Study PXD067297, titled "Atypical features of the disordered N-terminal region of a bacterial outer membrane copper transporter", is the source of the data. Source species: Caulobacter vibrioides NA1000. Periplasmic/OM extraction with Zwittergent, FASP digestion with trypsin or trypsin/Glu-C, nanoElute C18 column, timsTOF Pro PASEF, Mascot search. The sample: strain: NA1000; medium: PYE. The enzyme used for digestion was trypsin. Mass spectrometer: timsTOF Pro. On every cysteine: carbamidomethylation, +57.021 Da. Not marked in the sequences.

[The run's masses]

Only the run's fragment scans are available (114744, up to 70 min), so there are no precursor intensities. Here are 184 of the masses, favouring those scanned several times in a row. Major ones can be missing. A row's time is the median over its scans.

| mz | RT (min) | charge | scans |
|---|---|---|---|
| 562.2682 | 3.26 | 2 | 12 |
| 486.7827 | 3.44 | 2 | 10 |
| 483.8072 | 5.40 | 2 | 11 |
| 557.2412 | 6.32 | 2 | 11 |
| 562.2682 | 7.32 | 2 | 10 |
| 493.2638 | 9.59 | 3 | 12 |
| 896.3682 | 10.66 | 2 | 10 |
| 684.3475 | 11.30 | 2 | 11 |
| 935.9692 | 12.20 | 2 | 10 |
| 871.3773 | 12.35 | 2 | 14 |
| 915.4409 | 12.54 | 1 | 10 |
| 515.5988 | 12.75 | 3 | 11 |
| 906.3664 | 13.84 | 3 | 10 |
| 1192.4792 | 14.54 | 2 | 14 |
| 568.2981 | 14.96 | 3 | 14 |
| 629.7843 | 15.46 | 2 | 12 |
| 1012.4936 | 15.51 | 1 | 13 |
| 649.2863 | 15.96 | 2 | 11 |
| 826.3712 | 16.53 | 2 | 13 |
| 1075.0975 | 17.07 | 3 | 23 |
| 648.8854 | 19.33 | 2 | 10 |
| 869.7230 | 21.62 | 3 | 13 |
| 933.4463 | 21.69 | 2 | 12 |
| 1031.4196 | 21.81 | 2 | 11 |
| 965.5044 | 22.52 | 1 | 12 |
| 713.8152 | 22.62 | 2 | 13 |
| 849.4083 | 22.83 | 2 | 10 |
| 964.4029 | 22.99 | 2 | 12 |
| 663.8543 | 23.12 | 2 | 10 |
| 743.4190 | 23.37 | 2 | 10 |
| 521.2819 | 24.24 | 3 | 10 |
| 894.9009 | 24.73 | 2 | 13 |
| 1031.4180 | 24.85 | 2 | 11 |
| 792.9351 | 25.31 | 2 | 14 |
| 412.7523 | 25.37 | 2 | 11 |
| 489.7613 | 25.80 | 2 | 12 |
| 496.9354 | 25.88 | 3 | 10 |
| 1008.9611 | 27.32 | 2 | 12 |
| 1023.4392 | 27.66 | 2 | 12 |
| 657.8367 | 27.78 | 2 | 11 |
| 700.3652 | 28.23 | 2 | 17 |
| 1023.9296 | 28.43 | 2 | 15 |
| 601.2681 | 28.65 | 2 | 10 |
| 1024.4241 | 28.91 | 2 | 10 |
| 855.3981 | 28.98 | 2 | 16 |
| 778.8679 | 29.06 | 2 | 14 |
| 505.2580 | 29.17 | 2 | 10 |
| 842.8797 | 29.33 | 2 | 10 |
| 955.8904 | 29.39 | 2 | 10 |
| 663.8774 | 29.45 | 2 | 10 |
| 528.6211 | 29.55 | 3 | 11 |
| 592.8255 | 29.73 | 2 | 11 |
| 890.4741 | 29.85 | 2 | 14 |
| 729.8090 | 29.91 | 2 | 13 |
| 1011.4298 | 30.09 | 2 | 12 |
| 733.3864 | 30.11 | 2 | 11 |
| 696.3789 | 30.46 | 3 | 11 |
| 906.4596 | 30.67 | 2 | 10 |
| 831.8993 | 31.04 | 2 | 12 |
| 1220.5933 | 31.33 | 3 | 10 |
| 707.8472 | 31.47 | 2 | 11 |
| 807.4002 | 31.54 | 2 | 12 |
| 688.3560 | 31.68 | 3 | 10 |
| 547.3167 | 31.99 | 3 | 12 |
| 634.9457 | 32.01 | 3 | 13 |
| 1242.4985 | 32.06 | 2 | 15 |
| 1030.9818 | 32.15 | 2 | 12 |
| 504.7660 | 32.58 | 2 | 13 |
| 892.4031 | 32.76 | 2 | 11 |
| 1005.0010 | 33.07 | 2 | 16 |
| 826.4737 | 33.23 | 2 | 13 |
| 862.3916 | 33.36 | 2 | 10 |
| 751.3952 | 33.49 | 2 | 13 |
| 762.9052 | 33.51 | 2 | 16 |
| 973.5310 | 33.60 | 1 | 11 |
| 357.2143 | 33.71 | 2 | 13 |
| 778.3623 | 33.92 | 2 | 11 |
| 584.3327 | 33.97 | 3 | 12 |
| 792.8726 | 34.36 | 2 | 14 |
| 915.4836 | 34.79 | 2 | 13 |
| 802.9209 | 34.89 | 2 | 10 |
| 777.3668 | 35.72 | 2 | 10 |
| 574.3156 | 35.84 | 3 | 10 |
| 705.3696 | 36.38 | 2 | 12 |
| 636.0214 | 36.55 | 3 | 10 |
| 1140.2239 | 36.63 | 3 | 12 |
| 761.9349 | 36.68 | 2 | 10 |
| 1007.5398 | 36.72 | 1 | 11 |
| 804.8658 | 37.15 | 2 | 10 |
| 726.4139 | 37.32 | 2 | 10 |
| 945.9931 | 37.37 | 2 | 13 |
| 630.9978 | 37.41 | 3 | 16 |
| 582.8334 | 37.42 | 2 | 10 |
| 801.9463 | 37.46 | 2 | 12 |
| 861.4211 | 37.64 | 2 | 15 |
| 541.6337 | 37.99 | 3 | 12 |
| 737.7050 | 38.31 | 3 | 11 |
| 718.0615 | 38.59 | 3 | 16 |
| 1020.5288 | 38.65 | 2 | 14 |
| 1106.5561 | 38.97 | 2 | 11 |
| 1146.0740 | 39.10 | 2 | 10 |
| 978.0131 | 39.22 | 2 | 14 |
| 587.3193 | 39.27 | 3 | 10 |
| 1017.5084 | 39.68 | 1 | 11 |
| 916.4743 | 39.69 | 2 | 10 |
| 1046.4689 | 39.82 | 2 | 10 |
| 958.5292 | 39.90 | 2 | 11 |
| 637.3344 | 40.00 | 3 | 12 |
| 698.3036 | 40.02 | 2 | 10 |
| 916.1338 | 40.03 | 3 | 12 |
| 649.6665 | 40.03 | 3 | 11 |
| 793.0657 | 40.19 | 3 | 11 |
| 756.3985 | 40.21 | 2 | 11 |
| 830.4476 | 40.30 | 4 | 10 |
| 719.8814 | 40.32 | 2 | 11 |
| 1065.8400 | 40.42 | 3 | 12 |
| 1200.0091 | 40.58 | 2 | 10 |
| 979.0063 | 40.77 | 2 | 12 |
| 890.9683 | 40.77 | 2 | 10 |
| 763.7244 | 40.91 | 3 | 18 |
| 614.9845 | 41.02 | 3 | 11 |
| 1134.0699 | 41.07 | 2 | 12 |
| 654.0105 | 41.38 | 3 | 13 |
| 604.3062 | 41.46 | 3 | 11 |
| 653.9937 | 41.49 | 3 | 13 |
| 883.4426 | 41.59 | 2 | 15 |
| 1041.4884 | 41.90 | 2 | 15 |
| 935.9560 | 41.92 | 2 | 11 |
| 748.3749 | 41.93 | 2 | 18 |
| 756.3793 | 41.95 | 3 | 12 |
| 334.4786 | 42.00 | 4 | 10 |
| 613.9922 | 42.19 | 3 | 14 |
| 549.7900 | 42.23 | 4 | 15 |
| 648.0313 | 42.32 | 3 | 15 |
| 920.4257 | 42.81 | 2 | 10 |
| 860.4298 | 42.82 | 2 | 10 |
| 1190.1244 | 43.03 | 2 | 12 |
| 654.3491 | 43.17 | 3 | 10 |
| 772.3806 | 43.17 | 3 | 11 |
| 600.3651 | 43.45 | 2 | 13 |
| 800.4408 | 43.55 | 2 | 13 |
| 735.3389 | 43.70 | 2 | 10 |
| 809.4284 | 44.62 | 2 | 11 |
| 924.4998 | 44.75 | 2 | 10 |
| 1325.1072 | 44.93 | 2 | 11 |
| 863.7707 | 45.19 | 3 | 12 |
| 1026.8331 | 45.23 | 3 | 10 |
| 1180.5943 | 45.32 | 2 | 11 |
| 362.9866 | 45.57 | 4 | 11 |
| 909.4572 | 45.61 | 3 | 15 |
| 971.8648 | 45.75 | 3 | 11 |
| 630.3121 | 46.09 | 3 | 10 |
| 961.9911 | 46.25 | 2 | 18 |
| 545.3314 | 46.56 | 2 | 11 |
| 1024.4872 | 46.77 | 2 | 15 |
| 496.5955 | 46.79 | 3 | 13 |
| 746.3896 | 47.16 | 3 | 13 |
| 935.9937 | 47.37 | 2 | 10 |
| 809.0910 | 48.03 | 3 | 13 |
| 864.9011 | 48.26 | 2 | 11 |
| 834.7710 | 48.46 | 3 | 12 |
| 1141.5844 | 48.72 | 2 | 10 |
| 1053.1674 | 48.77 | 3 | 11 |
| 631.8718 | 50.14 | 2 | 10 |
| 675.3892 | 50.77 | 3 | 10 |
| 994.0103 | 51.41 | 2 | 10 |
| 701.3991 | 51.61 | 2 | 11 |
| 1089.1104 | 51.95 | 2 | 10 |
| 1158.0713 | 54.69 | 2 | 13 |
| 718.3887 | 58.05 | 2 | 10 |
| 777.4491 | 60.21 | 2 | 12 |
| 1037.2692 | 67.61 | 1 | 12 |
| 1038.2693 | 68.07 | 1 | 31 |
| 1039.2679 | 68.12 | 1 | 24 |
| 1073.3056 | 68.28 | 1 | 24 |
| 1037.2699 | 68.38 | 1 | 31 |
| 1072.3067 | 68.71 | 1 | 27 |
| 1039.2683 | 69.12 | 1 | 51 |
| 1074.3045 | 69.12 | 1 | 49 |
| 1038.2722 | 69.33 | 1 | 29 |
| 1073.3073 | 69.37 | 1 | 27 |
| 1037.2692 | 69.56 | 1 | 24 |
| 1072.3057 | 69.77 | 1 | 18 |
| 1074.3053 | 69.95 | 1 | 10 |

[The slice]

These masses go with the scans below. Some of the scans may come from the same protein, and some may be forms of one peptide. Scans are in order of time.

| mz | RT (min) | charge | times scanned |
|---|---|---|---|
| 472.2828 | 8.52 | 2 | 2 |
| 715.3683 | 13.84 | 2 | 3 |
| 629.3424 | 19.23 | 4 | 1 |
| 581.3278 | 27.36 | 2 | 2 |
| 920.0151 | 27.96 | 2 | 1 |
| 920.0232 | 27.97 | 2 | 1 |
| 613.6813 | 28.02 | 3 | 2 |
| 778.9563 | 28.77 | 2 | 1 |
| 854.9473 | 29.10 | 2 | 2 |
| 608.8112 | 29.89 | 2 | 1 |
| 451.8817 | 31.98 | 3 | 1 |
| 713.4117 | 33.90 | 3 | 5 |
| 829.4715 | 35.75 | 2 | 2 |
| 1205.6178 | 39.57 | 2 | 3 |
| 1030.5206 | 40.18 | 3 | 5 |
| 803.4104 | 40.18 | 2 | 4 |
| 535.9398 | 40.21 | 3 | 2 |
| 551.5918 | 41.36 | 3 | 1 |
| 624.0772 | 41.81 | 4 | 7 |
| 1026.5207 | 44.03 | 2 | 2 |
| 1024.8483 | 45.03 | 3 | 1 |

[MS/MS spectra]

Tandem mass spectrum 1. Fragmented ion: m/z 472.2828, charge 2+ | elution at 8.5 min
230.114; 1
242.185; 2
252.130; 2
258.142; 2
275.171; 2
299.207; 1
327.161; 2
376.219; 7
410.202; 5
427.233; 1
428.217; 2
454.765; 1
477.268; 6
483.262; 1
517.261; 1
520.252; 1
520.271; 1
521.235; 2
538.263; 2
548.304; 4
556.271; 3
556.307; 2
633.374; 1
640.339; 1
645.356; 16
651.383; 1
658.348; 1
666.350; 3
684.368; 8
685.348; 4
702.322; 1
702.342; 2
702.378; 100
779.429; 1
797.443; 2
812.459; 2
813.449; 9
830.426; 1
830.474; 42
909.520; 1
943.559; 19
What it could be:
1. IKGPATTQK (confidence 0.99)
Protein: Cell division protein DipM (dipM, A0A0H3C9Q9)
Labelled peaks:
275.171  y2+
376.219  y3+
477.268  y4+
548.304  y5+
645.356  y6+
702.378  y7+
830.474  y8+
242.185  b2+
299.207  b3+
797.443  b8+
258.142  y2-NH3+
684.368  y7-H2O+
685.348  y7-NH3+
812.459  y8-H2O+
813.449  y8-NH3+
651.383  b7-H2O+
943.559  parent+
230.114  int(TQ)

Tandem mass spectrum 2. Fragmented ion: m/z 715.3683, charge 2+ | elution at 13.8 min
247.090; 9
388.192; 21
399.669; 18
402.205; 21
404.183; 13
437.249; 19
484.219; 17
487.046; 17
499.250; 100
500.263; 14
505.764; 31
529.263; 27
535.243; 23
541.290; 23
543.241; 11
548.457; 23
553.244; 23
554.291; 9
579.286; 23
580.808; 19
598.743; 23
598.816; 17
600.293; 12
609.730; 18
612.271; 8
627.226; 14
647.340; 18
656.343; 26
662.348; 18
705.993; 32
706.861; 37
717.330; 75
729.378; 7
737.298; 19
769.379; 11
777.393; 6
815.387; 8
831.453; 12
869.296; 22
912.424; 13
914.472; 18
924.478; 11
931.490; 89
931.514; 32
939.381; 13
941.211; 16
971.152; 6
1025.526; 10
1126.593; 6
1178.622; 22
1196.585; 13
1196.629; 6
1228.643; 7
What it could be:
1. TTTTTRPATPPANT (confidence 0.99)
Protein: Cell division protein DipM (dipM, A0A0H3C9Q9)
Labelled peaks:
402.205  y4+
499.250  y5+
600.293  y6+
924.478  y9+
1025.526  y10+
1126.593  y11+
662.348  b6+
931.490  b9+
1196.629  b12+
598.816  b12++
656.343  y13-NH3++
914.472  b9-NH3+
505.764  b10-H2O++
554.291  b11-H2O++
1178.622  b12-H2O+
706.861  parent-NH3++

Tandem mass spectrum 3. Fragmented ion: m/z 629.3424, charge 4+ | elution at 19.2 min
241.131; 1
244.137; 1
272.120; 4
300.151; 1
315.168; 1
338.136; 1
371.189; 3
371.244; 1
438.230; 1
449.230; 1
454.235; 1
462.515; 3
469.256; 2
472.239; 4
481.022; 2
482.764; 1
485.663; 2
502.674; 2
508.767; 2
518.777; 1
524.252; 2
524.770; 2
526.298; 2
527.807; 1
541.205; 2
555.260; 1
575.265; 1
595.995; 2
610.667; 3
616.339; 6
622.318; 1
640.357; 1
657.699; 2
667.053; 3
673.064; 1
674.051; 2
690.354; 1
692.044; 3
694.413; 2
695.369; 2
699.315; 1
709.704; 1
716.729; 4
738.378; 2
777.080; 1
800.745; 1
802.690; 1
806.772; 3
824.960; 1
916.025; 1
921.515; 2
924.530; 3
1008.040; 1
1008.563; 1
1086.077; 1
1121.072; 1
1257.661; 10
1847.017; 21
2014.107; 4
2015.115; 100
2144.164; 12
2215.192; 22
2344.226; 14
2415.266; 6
What it could be:
1. VAEAEPAPATTRPATPAATPSRPVR (confidence 0.80)
Protein: Cell division protein DipM (dipM, A0A0H3C9Q9), if the peptide is right
Labelled peaks:
371.244  y3+
526.298  y10++
1847.017  y18+
616.339  y18+++
2015.115  y20+
2144.164  y21+
2215.192  y22+
2344.226  y23+
2415.266  y24+
300.151  b3+
371.189  b4+
1121.072  b23++
694.413  y6-NH3+
469.256  y9-NH3++
1257.661  parent++
244.137  int(SR)
438.230  int(PAPAT)

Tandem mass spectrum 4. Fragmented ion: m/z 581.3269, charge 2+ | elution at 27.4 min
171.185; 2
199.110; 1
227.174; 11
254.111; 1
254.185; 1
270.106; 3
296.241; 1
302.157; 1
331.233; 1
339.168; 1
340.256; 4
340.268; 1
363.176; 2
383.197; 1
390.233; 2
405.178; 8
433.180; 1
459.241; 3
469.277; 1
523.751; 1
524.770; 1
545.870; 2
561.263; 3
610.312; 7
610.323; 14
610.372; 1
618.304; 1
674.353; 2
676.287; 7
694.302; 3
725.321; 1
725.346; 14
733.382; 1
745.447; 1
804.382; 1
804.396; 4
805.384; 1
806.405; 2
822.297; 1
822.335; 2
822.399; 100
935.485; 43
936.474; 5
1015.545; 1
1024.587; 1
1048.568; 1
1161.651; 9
What it could be:
1. LLLPDGYKDK (confidence 0.99)
Protein: Cell division protein DipM (dipM, A0A0H3C9Q9)
Labelled peaks:
390.233  y3+
610.323  y5+
725.346  y6+
363.176  y6++
822.399  y7+
935.485  y8+
1048.568  y9+
227.174  b2+
340.256  b3+
1015.545  b9+
804.382  y7-H2O+
805.384  y7-NH3+
459.241  y8-H2O++
1161.651  parent+
270.106  int(PDG)
561.263  int(PDGYK)

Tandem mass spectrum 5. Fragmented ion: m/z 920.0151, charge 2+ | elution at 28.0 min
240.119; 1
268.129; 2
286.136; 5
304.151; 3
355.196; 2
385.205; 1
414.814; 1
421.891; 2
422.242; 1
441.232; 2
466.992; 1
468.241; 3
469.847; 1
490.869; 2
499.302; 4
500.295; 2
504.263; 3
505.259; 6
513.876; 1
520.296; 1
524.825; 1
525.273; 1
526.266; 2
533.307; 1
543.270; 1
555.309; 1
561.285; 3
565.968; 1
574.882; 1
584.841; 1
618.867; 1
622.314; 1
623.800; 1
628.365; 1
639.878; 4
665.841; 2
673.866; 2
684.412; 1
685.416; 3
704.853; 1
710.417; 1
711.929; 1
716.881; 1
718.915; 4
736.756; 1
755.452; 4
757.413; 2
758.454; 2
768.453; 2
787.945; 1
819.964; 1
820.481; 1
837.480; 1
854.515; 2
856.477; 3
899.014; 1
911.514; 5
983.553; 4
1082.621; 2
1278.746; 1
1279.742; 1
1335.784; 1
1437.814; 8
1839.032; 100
What it could be:
1. TTTVTGPVVEVAGKPQVR (confidence 0.99)
Protein: Cell division protein DipM (dipM, A0A0H3C9Q9)
Labelled peaks:
499.302  y4+
684.412  y6+
755.452  y7+
854.515  y8+
983.553  y9+
1082.621  y10+
1278.746  y12+
639.878  y12++
1335.784  y13+
718.915  y14++
768.453  y15++
304.151  b3+
504.263  b5+
561.285  b6+
757.413  b8+
856.477  b9+
1437.814  b15+
837.480  y8-NH3+
533.307  y10-NH3++
286.136  b3-H2O+
385.205  b4-H2O+
543.270  b6-H2O+
911.514  parent-NH3++
1839.032  parent+
355.196  int(VTGP)
1279.742  y12+ iso1

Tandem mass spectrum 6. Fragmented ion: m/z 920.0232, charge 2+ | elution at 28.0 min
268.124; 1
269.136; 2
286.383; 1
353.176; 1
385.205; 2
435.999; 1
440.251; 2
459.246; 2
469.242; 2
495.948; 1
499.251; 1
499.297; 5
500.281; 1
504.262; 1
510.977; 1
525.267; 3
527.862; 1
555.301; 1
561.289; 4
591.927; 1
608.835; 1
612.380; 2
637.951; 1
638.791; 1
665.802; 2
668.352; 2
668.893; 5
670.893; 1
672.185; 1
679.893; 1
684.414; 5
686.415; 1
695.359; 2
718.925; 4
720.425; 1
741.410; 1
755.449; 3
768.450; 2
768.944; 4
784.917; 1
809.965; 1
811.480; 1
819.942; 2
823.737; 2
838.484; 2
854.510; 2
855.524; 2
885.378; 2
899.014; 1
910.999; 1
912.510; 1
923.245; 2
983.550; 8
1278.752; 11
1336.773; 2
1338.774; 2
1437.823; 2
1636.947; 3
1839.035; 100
The same precursor as scan 5 and at about the same time. Shared peaks include scan 5's y4+, y6+, y7+, y8+, y9+, y12+, y14++ and y15++.
What it could be:
1. TTTVTGPVVEVAGKPQVR (confidence 0.99)
Protein: Cell division protein DipM (dipM, A0A0H3C9Q9)
Labelled peaks:
499.297  y4+
684.414  y6+
755.449  y7+
854.510  y8+
983.550  y9+
1278.752  y12+
718.925  y14++
768.450  y15++
1636.947  y16+
504.262  b5+
561.289  b6+
1437.823  b15+
809.965  y16-H2O++
385.205  b4-H2O+
910.999  parent-H2O++
1839.035  parent+

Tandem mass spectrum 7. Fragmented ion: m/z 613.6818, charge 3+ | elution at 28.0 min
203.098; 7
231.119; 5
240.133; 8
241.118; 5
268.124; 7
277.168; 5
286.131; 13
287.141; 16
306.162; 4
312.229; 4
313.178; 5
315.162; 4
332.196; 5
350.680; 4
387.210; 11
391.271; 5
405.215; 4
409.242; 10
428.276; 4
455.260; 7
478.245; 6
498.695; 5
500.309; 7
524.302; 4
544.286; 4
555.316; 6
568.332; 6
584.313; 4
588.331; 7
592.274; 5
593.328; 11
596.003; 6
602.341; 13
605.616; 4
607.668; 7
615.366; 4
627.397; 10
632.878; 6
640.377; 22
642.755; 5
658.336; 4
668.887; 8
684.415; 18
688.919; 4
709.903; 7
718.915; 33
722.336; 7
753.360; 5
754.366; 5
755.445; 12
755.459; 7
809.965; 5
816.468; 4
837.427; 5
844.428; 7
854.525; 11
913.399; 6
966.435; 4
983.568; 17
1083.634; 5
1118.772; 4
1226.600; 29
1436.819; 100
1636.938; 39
Same neutral mass as scan 5, in a different charge state and at about the same time. Recurring here: that scan's y6+, y7+, y8+, y9+ and y14++.
What it could be:
1. TTTVTGPVVEVAGKPQVR (confidence 0.90)
Protein: Cell division protein DipM (dipM, A0A0H3C9Q9)
Labelled peaks:
627.397  y5+
684.415  y6+
755.459  y7+
854.525  y8+
983.568  y9+
1436.819  y14+
718.915  y14++
1636.938  y16+
658.336  b7+
709.903  y14-H2O++
809.965  y16-H2O++
607.668  parent-H2O+++

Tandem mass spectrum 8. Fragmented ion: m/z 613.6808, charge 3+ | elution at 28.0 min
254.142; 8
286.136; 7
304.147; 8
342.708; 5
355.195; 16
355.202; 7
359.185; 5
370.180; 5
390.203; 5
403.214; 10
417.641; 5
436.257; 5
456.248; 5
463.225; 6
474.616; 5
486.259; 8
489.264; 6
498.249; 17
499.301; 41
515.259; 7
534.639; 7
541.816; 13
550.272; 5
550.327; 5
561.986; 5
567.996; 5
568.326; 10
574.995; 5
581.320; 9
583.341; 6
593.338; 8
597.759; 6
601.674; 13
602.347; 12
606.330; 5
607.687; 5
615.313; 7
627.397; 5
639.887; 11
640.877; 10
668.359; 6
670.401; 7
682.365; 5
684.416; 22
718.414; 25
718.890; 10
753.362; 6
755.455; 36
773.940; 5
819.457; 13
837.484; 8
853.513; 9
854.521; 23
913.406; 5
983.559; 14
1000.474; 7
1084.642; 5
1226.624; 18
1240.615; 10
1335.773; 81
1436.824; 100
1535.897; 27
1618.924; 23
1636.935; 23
Same precursor as scan 7 and at about the same time. The peaks in common include that scan's y5+, y6+, y7+, y8+, y9+, y14+ and y16+.
What it could be:
1. TTTVTGPVVEVAGKPQVR (confidence 0.99)
Protein: Cell division protein DipM (dipM, A0A0H3C9Q9)
Labelled peaks:
499.301  y4+
627.397  y5+
684.416  y6+
342.708  y6++
755.455  y7+
854.521  y8+
983.559  y9+
541.816  y10++
639.887  y12++
1335.773  y13+
1436.824  y14+
1535.897  y15+
1636.935  y16+
304.147  b3+
403.214  b4+
837.484  y8-NH3+
1618.924  y16-H2O+
286.136  b3-H2O+
486.259  b5-H2O+
607.687  parent-H2O+++
355.195  int(VTGP)

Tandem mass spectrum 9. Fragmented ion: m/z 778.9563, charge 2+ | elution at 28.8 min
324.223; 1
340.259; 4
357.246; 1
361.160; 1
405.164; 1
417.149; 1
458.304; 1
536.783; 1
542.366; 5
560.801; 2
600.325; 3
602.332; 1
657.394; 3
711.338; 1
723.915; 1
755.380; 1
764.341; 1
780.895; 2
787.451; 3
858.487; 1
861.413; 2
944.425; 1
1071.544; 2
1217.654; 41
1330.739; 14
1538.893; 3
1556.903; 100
Compared with scan 4, this peptide measures about 395.26 Da heavier. Shared peaks include that scan's b3+. Shifted by that mass, divided by the ion's charge: that scan's y6++ to 560.801 (y10++ here), y7+ to 1217.654 (y11+ here), y8+ to 1330.739 (y12+ here).
What it could be:
1. LLLPDGYKDKGPIK (confidence 0.90)
Protein: Cell division protein DipM (dipM, A0A0H3C9Q9)
Labelled peaks:
357.246  y3+
542.366  y5+
657.394  y6+
560.801  y10++
1217.654  y11+
1330.739  y12+
340.259  b3+
600.325  y11-H2O++
1556.903  parent+

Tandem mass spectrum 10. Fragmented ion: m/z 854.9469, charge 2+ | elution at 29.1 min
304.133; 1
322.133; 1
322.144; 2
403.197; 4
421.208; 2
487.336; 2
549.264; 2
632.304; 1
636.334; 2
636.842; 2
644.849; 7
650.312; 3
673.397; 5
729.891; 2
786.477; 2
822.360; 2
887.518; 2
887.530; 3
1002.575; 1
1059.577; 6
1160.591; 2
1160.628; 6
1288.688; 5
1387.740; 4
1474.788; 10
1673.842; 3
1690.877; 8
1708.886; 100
What it could be:
1. AYSVQTGDTLGEIAKR (confidence 0.99)
Protein: Cell division protein DipM (dipM, A0A0H3C9Q9)
Labelled peaks:
487.336  y4+
673.397  y6+
786.477  y7+
887.530  y8+
1002.575  y9+
1059.577  y10+
1160.628  y11+
1288.688  y12+
644.849  y12++
1387.740  y13+
1474.788  y14+
322.144  b3+
421.208  b4+
549.264  b5+
650.312  b6+
822.360  b8+
636.334  y12-NH3++
304.133  b3-H2O+
403.197  b4-H2O+
632.304  b6-H2O+
1708.886  parent+
636.842  y12-NH3++ iso1

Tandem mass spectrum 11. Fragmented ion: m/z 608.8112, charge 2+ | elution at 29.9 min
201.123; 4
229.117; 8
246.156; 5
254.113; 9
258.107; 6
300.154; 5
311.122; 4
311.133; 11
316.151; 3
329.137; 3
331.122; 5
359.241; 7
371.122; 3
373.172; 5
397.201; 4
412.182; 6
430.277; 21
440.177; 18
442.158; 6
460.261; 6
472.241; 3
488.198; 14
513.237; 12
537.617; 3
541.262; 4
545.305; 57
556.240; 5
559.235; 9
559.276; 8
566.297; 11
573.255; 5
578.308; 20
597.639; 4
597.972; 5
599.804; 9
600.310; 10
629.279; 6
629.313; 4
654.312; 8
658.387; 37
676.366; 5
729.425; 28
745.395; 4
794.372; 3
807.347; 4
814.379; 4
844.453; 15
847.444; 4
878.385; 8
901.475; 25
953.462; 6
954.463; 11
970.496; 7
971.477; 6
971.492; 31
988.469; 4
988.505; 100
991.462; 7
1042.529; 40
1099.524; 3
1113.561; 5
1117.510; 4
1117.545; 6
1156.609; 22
What it could be:
1. VESGDALDAIAR (confidence 0.99)
Protein: Cell division protein DipM (dipM, A0A0H3C9Q9)
Labelled peaks:
246.156  y2+
359.241  y3+
430.277  y4+
545.305  y5+
658.387  y6+
729.425  y7+
844.453  y8+
901.475  y9+
988.505  y10+
1117.545  y11+
559.276  y11++
229.117  b2+
316.151  b3+
373.172  b4+
488.198  b5+
559.235  b6+
971.477  b10+
970.496  y10-H2O+
1099.524  y11-H2O+
654.312  b7-H2O+
953.462  b10-H2O+
201.123  a2+
599.804  parent-H2O++
300.154  int(DAL)
331.122  int(SGDA)
600.310  parent-H2O++ iso1

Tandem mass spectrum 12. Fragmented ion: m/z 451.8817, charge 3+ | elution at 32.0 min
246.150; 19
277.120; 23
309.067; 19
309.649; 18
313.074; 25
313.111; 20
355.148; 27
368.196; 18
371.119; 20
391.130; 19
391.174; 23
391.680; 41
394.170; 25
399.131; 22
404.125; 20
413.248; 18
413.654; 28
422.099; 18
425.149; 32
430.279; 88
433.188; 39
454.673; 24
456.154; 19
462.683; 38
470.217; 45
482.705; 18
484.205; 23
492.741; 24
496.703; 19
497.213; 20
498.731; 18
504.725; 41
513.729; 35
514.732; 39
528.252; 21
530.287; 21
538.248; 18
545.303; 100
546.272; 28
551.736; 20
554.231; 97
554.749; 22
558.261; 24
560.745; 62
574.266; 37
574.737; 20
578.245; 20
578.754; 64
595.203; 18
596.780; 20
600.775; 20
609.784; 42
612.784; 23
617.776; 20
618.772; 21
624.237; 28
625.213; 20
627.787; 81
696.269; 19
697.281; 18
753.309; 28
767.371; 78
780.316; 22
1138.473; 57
Relative to scan 11, the neutral mass is about 137.02 Da heavier. Recurring here: that scan's y4+ and y5+. Shifted by that mass, divided by the ion's charge: that scan's b5+ to 625.213 (b6+ here), y11++ to 627.787 (y12++ here).
What it could be:
1. VVESGDALDAIAR with a calcium ion in place of two protons (+37.947 Da) (unlocalised) (confidence 0.90)
Protein: Cell division protein DipM (dipM, A0A0H3C9Q9)
Labelled peaks:
430.279  y4+
545.303  y5+
470.217  y9++
513.729  y10++
578.245  y11++
627.787  y12++
625.213  b6+
413.248  y4-NH3+
433.188  y8-NH3++
504.725  y10-H2O++
1138.473  y11-NH3+
618.772  y12-H2O++

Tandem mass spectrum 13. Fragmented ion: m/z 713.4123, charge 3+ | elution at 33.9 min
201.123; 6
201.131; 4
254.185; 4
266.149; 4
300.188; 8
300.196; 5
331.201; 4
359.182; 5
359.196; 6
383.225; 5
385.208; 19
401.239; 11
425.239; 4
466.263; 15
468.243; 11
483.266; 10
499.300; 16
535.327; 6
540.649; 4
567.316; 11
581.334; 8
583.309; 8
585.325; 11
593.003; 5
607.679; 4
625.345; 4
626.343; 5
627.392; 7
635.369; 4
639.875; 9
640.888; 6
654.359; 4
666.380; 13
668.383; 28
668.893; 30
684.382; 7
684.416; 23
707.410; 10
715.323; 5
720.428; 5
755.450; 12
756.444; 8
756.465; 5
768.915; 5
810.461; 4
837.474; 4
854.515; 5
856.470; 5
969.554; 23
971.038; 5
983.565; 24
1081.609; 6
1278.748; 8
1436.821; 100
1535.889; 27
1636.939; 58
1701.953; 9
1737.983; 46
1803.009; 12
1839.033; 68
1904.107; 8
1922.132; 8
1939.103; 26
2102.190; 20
Compared with scan 6, this peptide measures about 299.18 Da heavier. The peaks in common include scan 6's y4+, y6+, y7+, y8+, y9+, y12+ and y16+.
What it could be:
1. TVVTTTVTGPVVEVAGKPQVR (confidence 0.99)
Protein: Cell division protein DipM (dipM, A0A0H3C9Q9)
Labelled peaks:
499.300  y4+
627.392  y5+
684.416  y6+
755.450  y7+
854.515  y8+
983.565  y9+
1278.748  y12+
639.875  y12++
668.383  y13++
1436.821  y14+
1535.889  y15+
1636.939  y16+
1737.983  y17+
1839.033  y18+
969.554  y19++
201.123  b2+
401.239  b4+
810.461  y16-NH3++
383.225  b4-H2O+
585.325  b6-H2O+
707.410  parent-H2O+++
425.239  int(PVVE)

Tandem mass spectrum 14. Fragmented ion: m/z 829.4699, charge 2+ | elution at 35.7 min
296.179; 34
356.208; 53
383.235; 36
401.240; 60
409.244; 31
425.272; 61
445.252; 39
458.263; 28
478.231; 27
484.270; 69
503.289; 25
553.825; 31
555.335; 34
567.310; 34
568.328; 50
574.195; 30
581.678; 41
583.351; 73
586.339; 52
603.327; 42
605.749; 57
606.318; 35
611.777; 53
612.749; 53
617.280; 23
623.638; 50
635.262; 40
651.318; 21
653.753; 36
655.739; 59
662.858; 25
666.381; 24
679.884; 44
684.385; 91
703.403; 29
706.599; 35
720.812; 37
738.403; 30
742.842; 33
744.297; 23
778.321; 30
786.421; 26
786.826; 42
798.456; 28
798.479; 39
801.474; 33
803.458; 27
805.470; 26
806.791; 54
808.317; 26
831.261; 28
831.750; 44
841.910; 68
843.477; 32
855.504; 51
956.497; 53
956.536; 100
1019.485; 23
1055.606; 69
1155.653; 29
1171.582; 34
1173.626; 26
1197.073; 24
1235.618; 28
Compared with scan 13, this peptide measures about 480.29 Da lighter. Recurring here: that scan's b4+. Moved by the same mass: that scan's y14+ to 956.536 (y10+ here), y15+ to 1055.606 (y11+ here).
What it could be:
1. TVVTTTVTGPVVEVAGK (confidence 0.85)
Protein: Cell division protein DipM (dipM, A0A0H3C9Q9)
Labelled peaks:
503.289  y5+
798.479  y8+
855.504  y9+
956.536  y10+
1055.606  y11+
679.884  y14++
401.240  b4+
603.327  b6+
803.458  b8+
1155.653  b12+
383.235  b4-H2O+
484.270  b5-H2O+
684.385  b7-H2O+

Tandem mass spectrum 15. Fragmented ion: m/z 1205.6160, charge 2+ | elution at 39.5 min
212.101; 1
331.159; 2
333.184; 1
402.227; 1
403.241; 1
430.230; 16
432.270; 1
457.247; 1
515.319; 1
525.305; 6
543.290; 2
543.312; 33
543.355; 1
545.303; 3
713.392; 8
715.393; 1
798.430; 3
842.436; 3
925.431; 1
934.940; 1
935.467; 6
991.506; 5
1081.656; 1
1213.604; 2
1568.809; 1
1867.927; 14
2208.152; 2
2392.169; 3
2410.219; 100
What it could be:
1. TTQVIPGTPATMVAEAEPAPATTR (confidence 0.90)
Protein: Cell division protein DipM (dipM, A0A0H3C9Q9)
Labelled peaks:
545.303  y5+
713.392  y7+
842.436  y8+
1867.927  y19+
2208.152  y22+
331.159  b3+
430.230  b4+
543.312  b5+
798.430  b8+
1568.809  b16+
525.305  b5-H2O+
515.319  a5+
2410.219  parent+

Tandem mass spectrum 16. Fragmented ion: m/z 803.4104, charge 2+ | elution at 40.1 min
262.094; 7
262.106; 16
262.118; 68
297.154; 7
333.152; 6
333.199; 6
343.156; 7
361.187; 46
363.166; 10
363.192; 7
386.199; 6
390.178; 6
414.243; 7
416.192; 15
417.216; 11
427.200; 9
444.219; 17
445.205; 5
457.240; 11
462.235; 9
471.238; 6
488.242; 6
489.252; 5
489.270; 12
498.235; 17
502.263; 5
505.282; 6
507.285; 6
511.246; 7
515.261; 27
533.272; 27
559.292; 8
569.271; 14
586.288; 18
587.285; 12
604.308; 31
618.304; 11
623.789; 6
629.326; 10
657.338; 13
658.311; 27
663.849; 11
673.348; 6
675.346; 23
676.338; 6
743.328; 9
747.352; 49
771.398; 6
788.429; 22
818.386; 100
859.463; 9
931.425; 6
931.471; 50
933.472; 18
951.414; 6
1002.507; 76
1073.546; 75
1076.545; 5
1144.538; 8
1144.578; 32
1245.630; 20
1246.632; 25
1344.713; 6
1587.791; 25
What it could be:
1. FNVTAAALAEENDLK (confidence 0.99)
Protein: Cell division protein DipM (dipM, A0A0H3C9Q9)
Labelled peaks:
489.270  y4+
618.304  y5+
747.352  y6+
818.386  y7+
931.471  y8+
1002.507  y9+
1073.546  y10+
1144.578  y11+
1245.630  y12+
1344.713  y13+
262.118  b2+
361.187  b3+
462.235  b4+
533.272  b5+
604.308  b6+
675.346  b7+
788.429  b8+
859.463  b9+
457.240  y8-H2O++
663.849  y13-H2O++
444.219  b4-H2O+
445.205  b4-NH3+
515.261  b5-H2O+
587.285  b6-NH3+
657.338  b7-H2O+
658.311  b7-NH3+
771.398  b8-NH3+
1246.632  y12+ iso1

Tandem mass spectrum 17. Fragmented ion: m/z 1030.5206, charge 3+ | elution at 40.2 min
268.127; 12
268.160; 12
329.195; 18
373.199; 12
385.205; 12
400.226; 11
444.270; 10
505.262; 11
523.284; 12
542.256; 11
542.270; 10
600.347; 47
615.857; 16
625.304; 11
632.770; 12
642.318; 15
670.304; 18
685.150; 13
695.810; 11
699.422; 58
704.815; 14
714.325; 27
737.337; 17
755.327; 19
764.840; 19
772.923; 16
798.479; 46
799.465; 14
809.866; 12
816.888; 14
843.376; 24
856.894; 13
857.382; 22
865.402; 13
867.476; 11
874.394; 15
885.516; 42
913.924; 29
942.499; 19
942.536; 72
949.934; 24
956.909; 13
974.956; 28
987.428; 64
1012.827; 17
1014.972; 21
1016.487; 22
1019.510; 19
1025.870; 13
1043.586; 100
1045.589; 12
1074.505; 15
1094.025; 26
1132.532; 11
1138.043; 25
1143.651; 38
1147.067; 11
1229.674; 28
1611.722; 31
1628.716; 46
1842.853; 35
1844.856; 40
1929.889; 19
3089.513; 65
What it could be:
1. QPVSEETSEPATTSTTTLSVTGSVVTVAGPR (confidence 0.90)
Protein: Cell division protein DipM (dipM, A0A0H3C9Q9)
Labelled peaks:
329.195  y3+
400.226  y4+
600.347  y6+
699.422  y7+
798.479  y8+
885.516  y9+
942.536  y10+
1043.586  y11+
1229.674  y13+
772.923  y16++
670.304  b6+
987.428  b9+
1628.716  b16-H2O+
1842.853  b18-H2O+
1929.889  b19-H2O+

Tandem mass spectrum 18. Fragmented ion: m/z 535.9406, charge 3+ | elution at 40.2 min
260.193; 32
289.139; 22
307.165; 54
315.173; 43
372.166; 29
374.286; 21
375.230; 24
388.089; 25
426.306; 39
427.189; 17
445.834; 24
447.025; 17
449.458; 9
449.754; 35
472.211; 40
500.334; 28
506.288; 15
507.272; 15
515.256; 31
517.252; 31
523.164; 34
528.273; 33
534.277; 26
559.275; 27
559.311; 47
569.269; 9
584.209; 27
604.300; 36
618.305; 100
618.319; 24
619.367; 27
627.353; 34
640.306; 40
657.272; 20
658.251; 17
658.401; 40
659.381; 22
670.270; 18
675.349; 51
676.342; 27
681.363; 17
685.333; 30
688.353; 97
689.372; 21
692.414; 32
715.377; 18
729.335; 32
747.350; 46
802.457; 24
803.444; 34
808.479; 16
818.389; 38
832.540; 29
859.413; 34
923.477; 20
Same neutral mass as scan 16, at another charge and at about the same time. Shared peaks include that scan's b6+, b7+, y5+, y6+ and y7+.
What it could be:
1. FNVTAAALAEENDLK (confidence 0.99)
Protein: Cell division protein DipM (dipM, A0A0H3C9Q9)
Labelled peaks:
260.193  y2+
375.230  y3+
618.305  y5+
747.350  y6+
818.389  y7+
604.300  b6+
675.349  b7+
729.335  y6-H2O+
528.273  y10-H2O++
515.256  b5-H2O+

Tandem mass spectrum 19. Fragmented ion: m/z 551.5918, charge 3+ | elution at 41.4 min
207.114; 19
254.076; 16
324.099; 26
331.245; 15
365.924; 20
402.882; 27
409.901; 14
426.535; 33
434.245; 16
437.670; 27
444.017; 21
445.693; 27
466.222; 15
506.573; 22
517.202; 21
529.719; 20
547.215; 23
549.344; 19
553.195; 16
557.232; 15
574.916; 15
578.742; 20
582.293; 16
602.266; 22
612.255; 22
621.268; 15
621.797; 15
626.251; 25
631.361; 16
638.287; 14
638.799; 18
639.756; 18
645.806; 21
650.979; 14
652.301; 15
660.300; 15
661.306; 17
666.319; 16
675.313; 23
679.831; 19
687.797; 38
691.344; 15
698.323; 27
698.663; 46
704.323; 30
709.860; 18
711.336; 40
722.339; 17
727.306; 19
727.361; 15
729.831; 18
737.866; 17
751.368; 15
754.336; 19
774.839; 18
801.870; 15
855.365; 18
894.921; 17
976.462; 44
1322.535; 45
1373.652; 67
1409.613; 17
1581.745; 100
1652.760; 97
What it could be: unassigned

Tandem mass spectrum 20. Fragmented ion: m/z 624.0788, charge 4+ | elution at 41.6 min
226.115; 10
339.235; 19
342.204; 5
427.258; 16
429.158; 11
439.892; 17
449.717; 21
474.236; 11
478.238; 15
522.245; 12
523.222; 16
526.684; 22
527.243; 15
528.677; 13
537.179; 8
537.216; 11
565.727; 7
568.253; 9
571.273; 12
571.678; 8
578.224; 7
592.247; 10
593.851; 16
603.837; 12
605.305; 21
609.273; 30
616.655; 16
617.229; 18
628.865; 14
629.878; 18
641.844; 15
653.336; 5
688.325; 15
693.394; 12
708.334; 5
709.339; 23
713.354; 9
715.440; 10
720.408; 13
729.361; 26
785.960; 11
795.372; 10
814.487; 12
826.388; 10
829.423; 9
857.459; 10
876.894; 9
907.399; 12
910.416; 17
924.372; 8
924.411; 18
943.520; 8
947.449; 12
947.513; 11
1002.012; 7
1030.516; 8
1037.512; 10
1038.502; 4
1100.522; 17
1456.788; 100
What it could be:
1. KFDMSVSELAEANKLDTEKPLK (confidence 0.90)
Protein: Cell division protein DipM (dipM, A0A0H3C9Q9)
Labelled peaks:
715.440  y6+
628.865  y11++
693.394  y12++
1456.788  y13+
522.245  b4+
609.273  b5+
708.334  b6+
795.372  b7+
924.411  b8+
1037.512  b9+
592.247  b5-NH3+
907.399  b8-NH3+

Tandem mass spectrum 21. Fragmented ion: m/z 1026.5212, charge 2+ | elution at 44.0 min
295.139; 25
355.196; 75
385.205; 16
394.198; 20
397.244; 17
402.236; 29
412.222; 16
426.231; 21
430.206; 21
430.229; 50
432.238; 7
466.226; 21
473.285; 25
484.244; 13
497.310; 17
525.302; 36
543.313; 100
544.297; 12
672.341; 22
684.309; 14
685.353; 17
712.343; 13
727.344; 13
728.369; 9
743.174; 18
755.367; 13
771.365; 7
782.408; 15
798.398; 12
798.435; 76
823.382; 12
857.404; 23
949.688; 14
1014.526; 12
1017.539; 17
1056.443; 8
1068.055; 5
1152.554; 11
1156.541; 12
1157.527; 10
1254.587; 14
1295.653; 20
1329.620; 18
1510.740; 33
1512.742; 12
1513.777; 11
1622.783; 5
Against scan 15, this peptide measures about 358.19 Da lighter. Recurring here: scan 15's b4+, b5+ and b8+. Shifted by that mass: scan 15's y7+ to 355.196 (y4+ here), y8+ to 484.244 (y5+ here).
What it could be:
1. TTQVIPGTPATMVAEAEPAPA (confidence 0.90)
Protein: Cell division protein DipM (dipM, A0A0H3C9Q9)
Labelled peaks:
355.196  y4+
484.244  y5+
684.309  y7+
755.367  y8+
1254.587  y13+
1622.783  y17+
430.229  b4+
543.313  b5+
798.435  b8+
466.226  y5-H2O+
412.222  b4-H2O+
525.302  b5-H2O+
402.236  a4+

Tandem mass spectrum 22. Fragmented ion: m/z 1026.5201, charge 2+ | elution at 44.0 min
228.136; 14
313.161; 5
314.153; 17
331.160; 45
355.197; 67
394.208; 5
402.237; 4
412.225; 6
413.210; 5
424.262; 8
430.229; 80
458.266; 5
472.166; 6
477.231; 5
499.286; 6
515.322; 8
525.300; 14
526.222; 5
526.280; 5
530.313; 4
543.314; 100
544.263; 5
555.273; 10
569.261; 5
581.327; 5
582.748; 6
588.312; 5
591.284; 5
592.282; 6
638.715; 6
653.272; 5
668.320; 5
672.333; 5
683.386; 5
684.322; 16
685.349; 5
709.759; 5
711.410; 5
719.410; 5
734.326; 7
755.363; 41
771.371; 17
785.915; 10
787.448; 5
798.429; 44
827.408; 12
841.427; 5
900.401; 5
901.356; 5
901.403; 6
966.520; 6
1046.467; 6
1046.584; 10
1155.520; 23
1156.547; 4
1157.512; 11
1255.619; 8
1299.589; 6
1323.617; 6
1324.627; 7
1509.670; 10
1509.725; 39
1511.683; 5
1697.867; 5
Same precursor as scan 21 and at about the same time. The peaks in common include that scan's b4+, b5+, b8+, y4+, y7+ and y8+.
What it could be:
1. TTQVIPGTPATMVAEAEPAPA (confidence 0.90)
Protein: Cell division protein DipM (dipM, A0A0H3C9Q9)
Labelled peaks:
355.197  y4+
555.273  y6+
684.322  y7+
755.363  y8+
1509.725  y16+
331.160  b3+
430.229  b4+
543.314  b5+
798.429  b8+
966.520  b10+
1697.867  b17+
412.225  b4-H2O+
413.210  b4-NH3+
525.300  b5-H2O+
526.280  b5-NH3+
402.237  a4+
515.322  a5+

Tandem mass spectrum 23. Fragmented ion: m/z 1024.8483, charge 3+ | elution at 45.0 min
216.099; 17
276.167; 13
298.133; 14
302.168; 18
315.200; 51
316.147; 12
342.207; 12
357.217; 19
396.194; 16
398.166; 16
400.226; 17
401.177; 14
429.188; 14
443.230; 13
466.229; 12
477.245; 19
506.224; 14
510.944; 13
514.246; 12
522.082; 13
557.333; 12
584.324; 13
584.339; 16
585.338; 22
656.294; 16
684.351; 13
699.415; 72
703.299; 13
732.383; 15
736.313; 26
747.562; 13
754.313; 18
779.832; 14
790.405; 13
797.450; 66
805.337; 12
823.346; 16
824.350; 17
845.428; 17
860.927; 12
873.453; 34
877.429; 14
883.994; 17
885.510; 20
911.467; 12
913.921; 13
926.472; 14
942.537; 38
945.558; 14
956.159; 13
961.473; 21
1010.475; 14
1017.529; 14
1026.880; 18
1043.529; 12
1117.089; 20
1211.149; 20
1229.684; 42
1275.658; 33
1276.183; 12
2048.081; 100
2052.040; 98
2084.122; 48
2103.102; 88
Compared with scan 17, this peptide measures about 17.02 Da lighter. Shared peaks include scan 17's y4+, y7+, y9+, y10+ and y13+.
What it could be:
1. [Gln->pyro-Glu]-QPVSEETSEPATTSTTTLSVTGSVVTVAGPR (confidence 0.60)
Protein: Cell division protein DipM (dipM, A0A0H3C9Q9), if the peptide is right
Labelled peaks:
400.226  y4+
699.415  y7+
885.510  y9+
942.537  y10+
1229.684  y13+
2103.102  y22+
754.313  b7+
1043.529  y22-NH3++
506.224  b5-H2O+
736.313  b7-H2O+
823.346  b8-H2O+
302.168  int(TLS)
316.147  int(VSE)
824.350  b8-H2O+ iso1

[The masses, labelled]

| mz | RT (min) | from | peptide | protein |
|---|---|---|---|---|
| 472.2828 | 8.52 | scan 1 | IKGPATTQK | dipM |
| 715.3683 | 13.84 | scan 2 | TTTTTRPATPPANT | dipM |
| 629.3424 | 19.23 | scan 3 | VAEAEPAPATTRPATPAATPSRPVR (uncertain) | dipM, if the peptide is right |
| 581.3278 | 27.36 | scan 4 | LLLPDGYKDK | dipM |
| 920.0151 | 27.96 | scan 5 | TTTVTGPVVEVAGKPQVR | dipM |
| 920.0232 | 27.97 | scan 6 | TTTVTGPVVEVAGKPQVR | dipM |
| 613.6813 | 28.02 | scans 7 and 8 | TTTVTGPVVEVAGKPQVR | dipM |
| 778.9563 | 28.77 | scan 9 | LLLPDGYKDKGPIK | dipM |
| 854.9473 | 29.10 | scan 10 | AYSVQTGDTLGEIAKR | dipM |
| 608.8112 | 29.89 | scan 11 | VESGDALDAIAR | dipM |
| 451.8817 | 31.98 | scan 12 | VVESGDALDAIAR, carrying a calcium ion in place of two protons (+37.947 Da) at an undetermined site | dipM |
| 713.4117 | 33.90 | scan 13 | TVVTTTVTGPVVEVAGKPQVR | dipM |
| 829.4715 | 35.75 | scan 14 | TVVTTTVTGPVVEVAGK | dipM |
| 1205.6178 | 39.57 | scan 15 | TTQVIPGTPATMVAEAEPAPATTR | dipM |
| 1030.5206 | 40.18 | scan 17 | QPVSEETSEPATTSTTTLSVTGSVVTVAGPR | dipM |
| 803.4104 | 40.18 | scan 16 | FNVTAAALAEENDLK | dipM |
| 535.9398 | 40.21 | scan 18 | FNVTAAALAEENDLK | dipM |
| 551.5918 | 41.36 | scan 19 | unknown | - |
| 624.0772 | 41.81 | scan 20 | KFDMSVSELAEANKLDTEKPLK | dipM |
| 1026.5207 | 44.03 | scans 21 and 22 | TTQVIPGTPATMVAEAEPAPA | dipM |
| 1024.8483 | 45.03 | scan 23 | [Gln->pyro-Glu]-QPVSEETSEPATTSTTTLSVTGSVVTVAGPR (uncertain) | dipM, if the peptide is right |

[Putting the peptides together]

- Scans 1, 2, 4, 5, 6, 7, 8, 9, 10, 11, 12, 13, 14, 15, 16, 17, 18, 20, 21 and 22: 15 peptides of Cell division protein DipM (dipM, A0A0H3C9Q9). These scans cover residues 103-136, 188-202, 213-250, 264-294, 311-332, 337-361 and 401-414 of its 609 residues. Scans 3 and 23 may belong here too.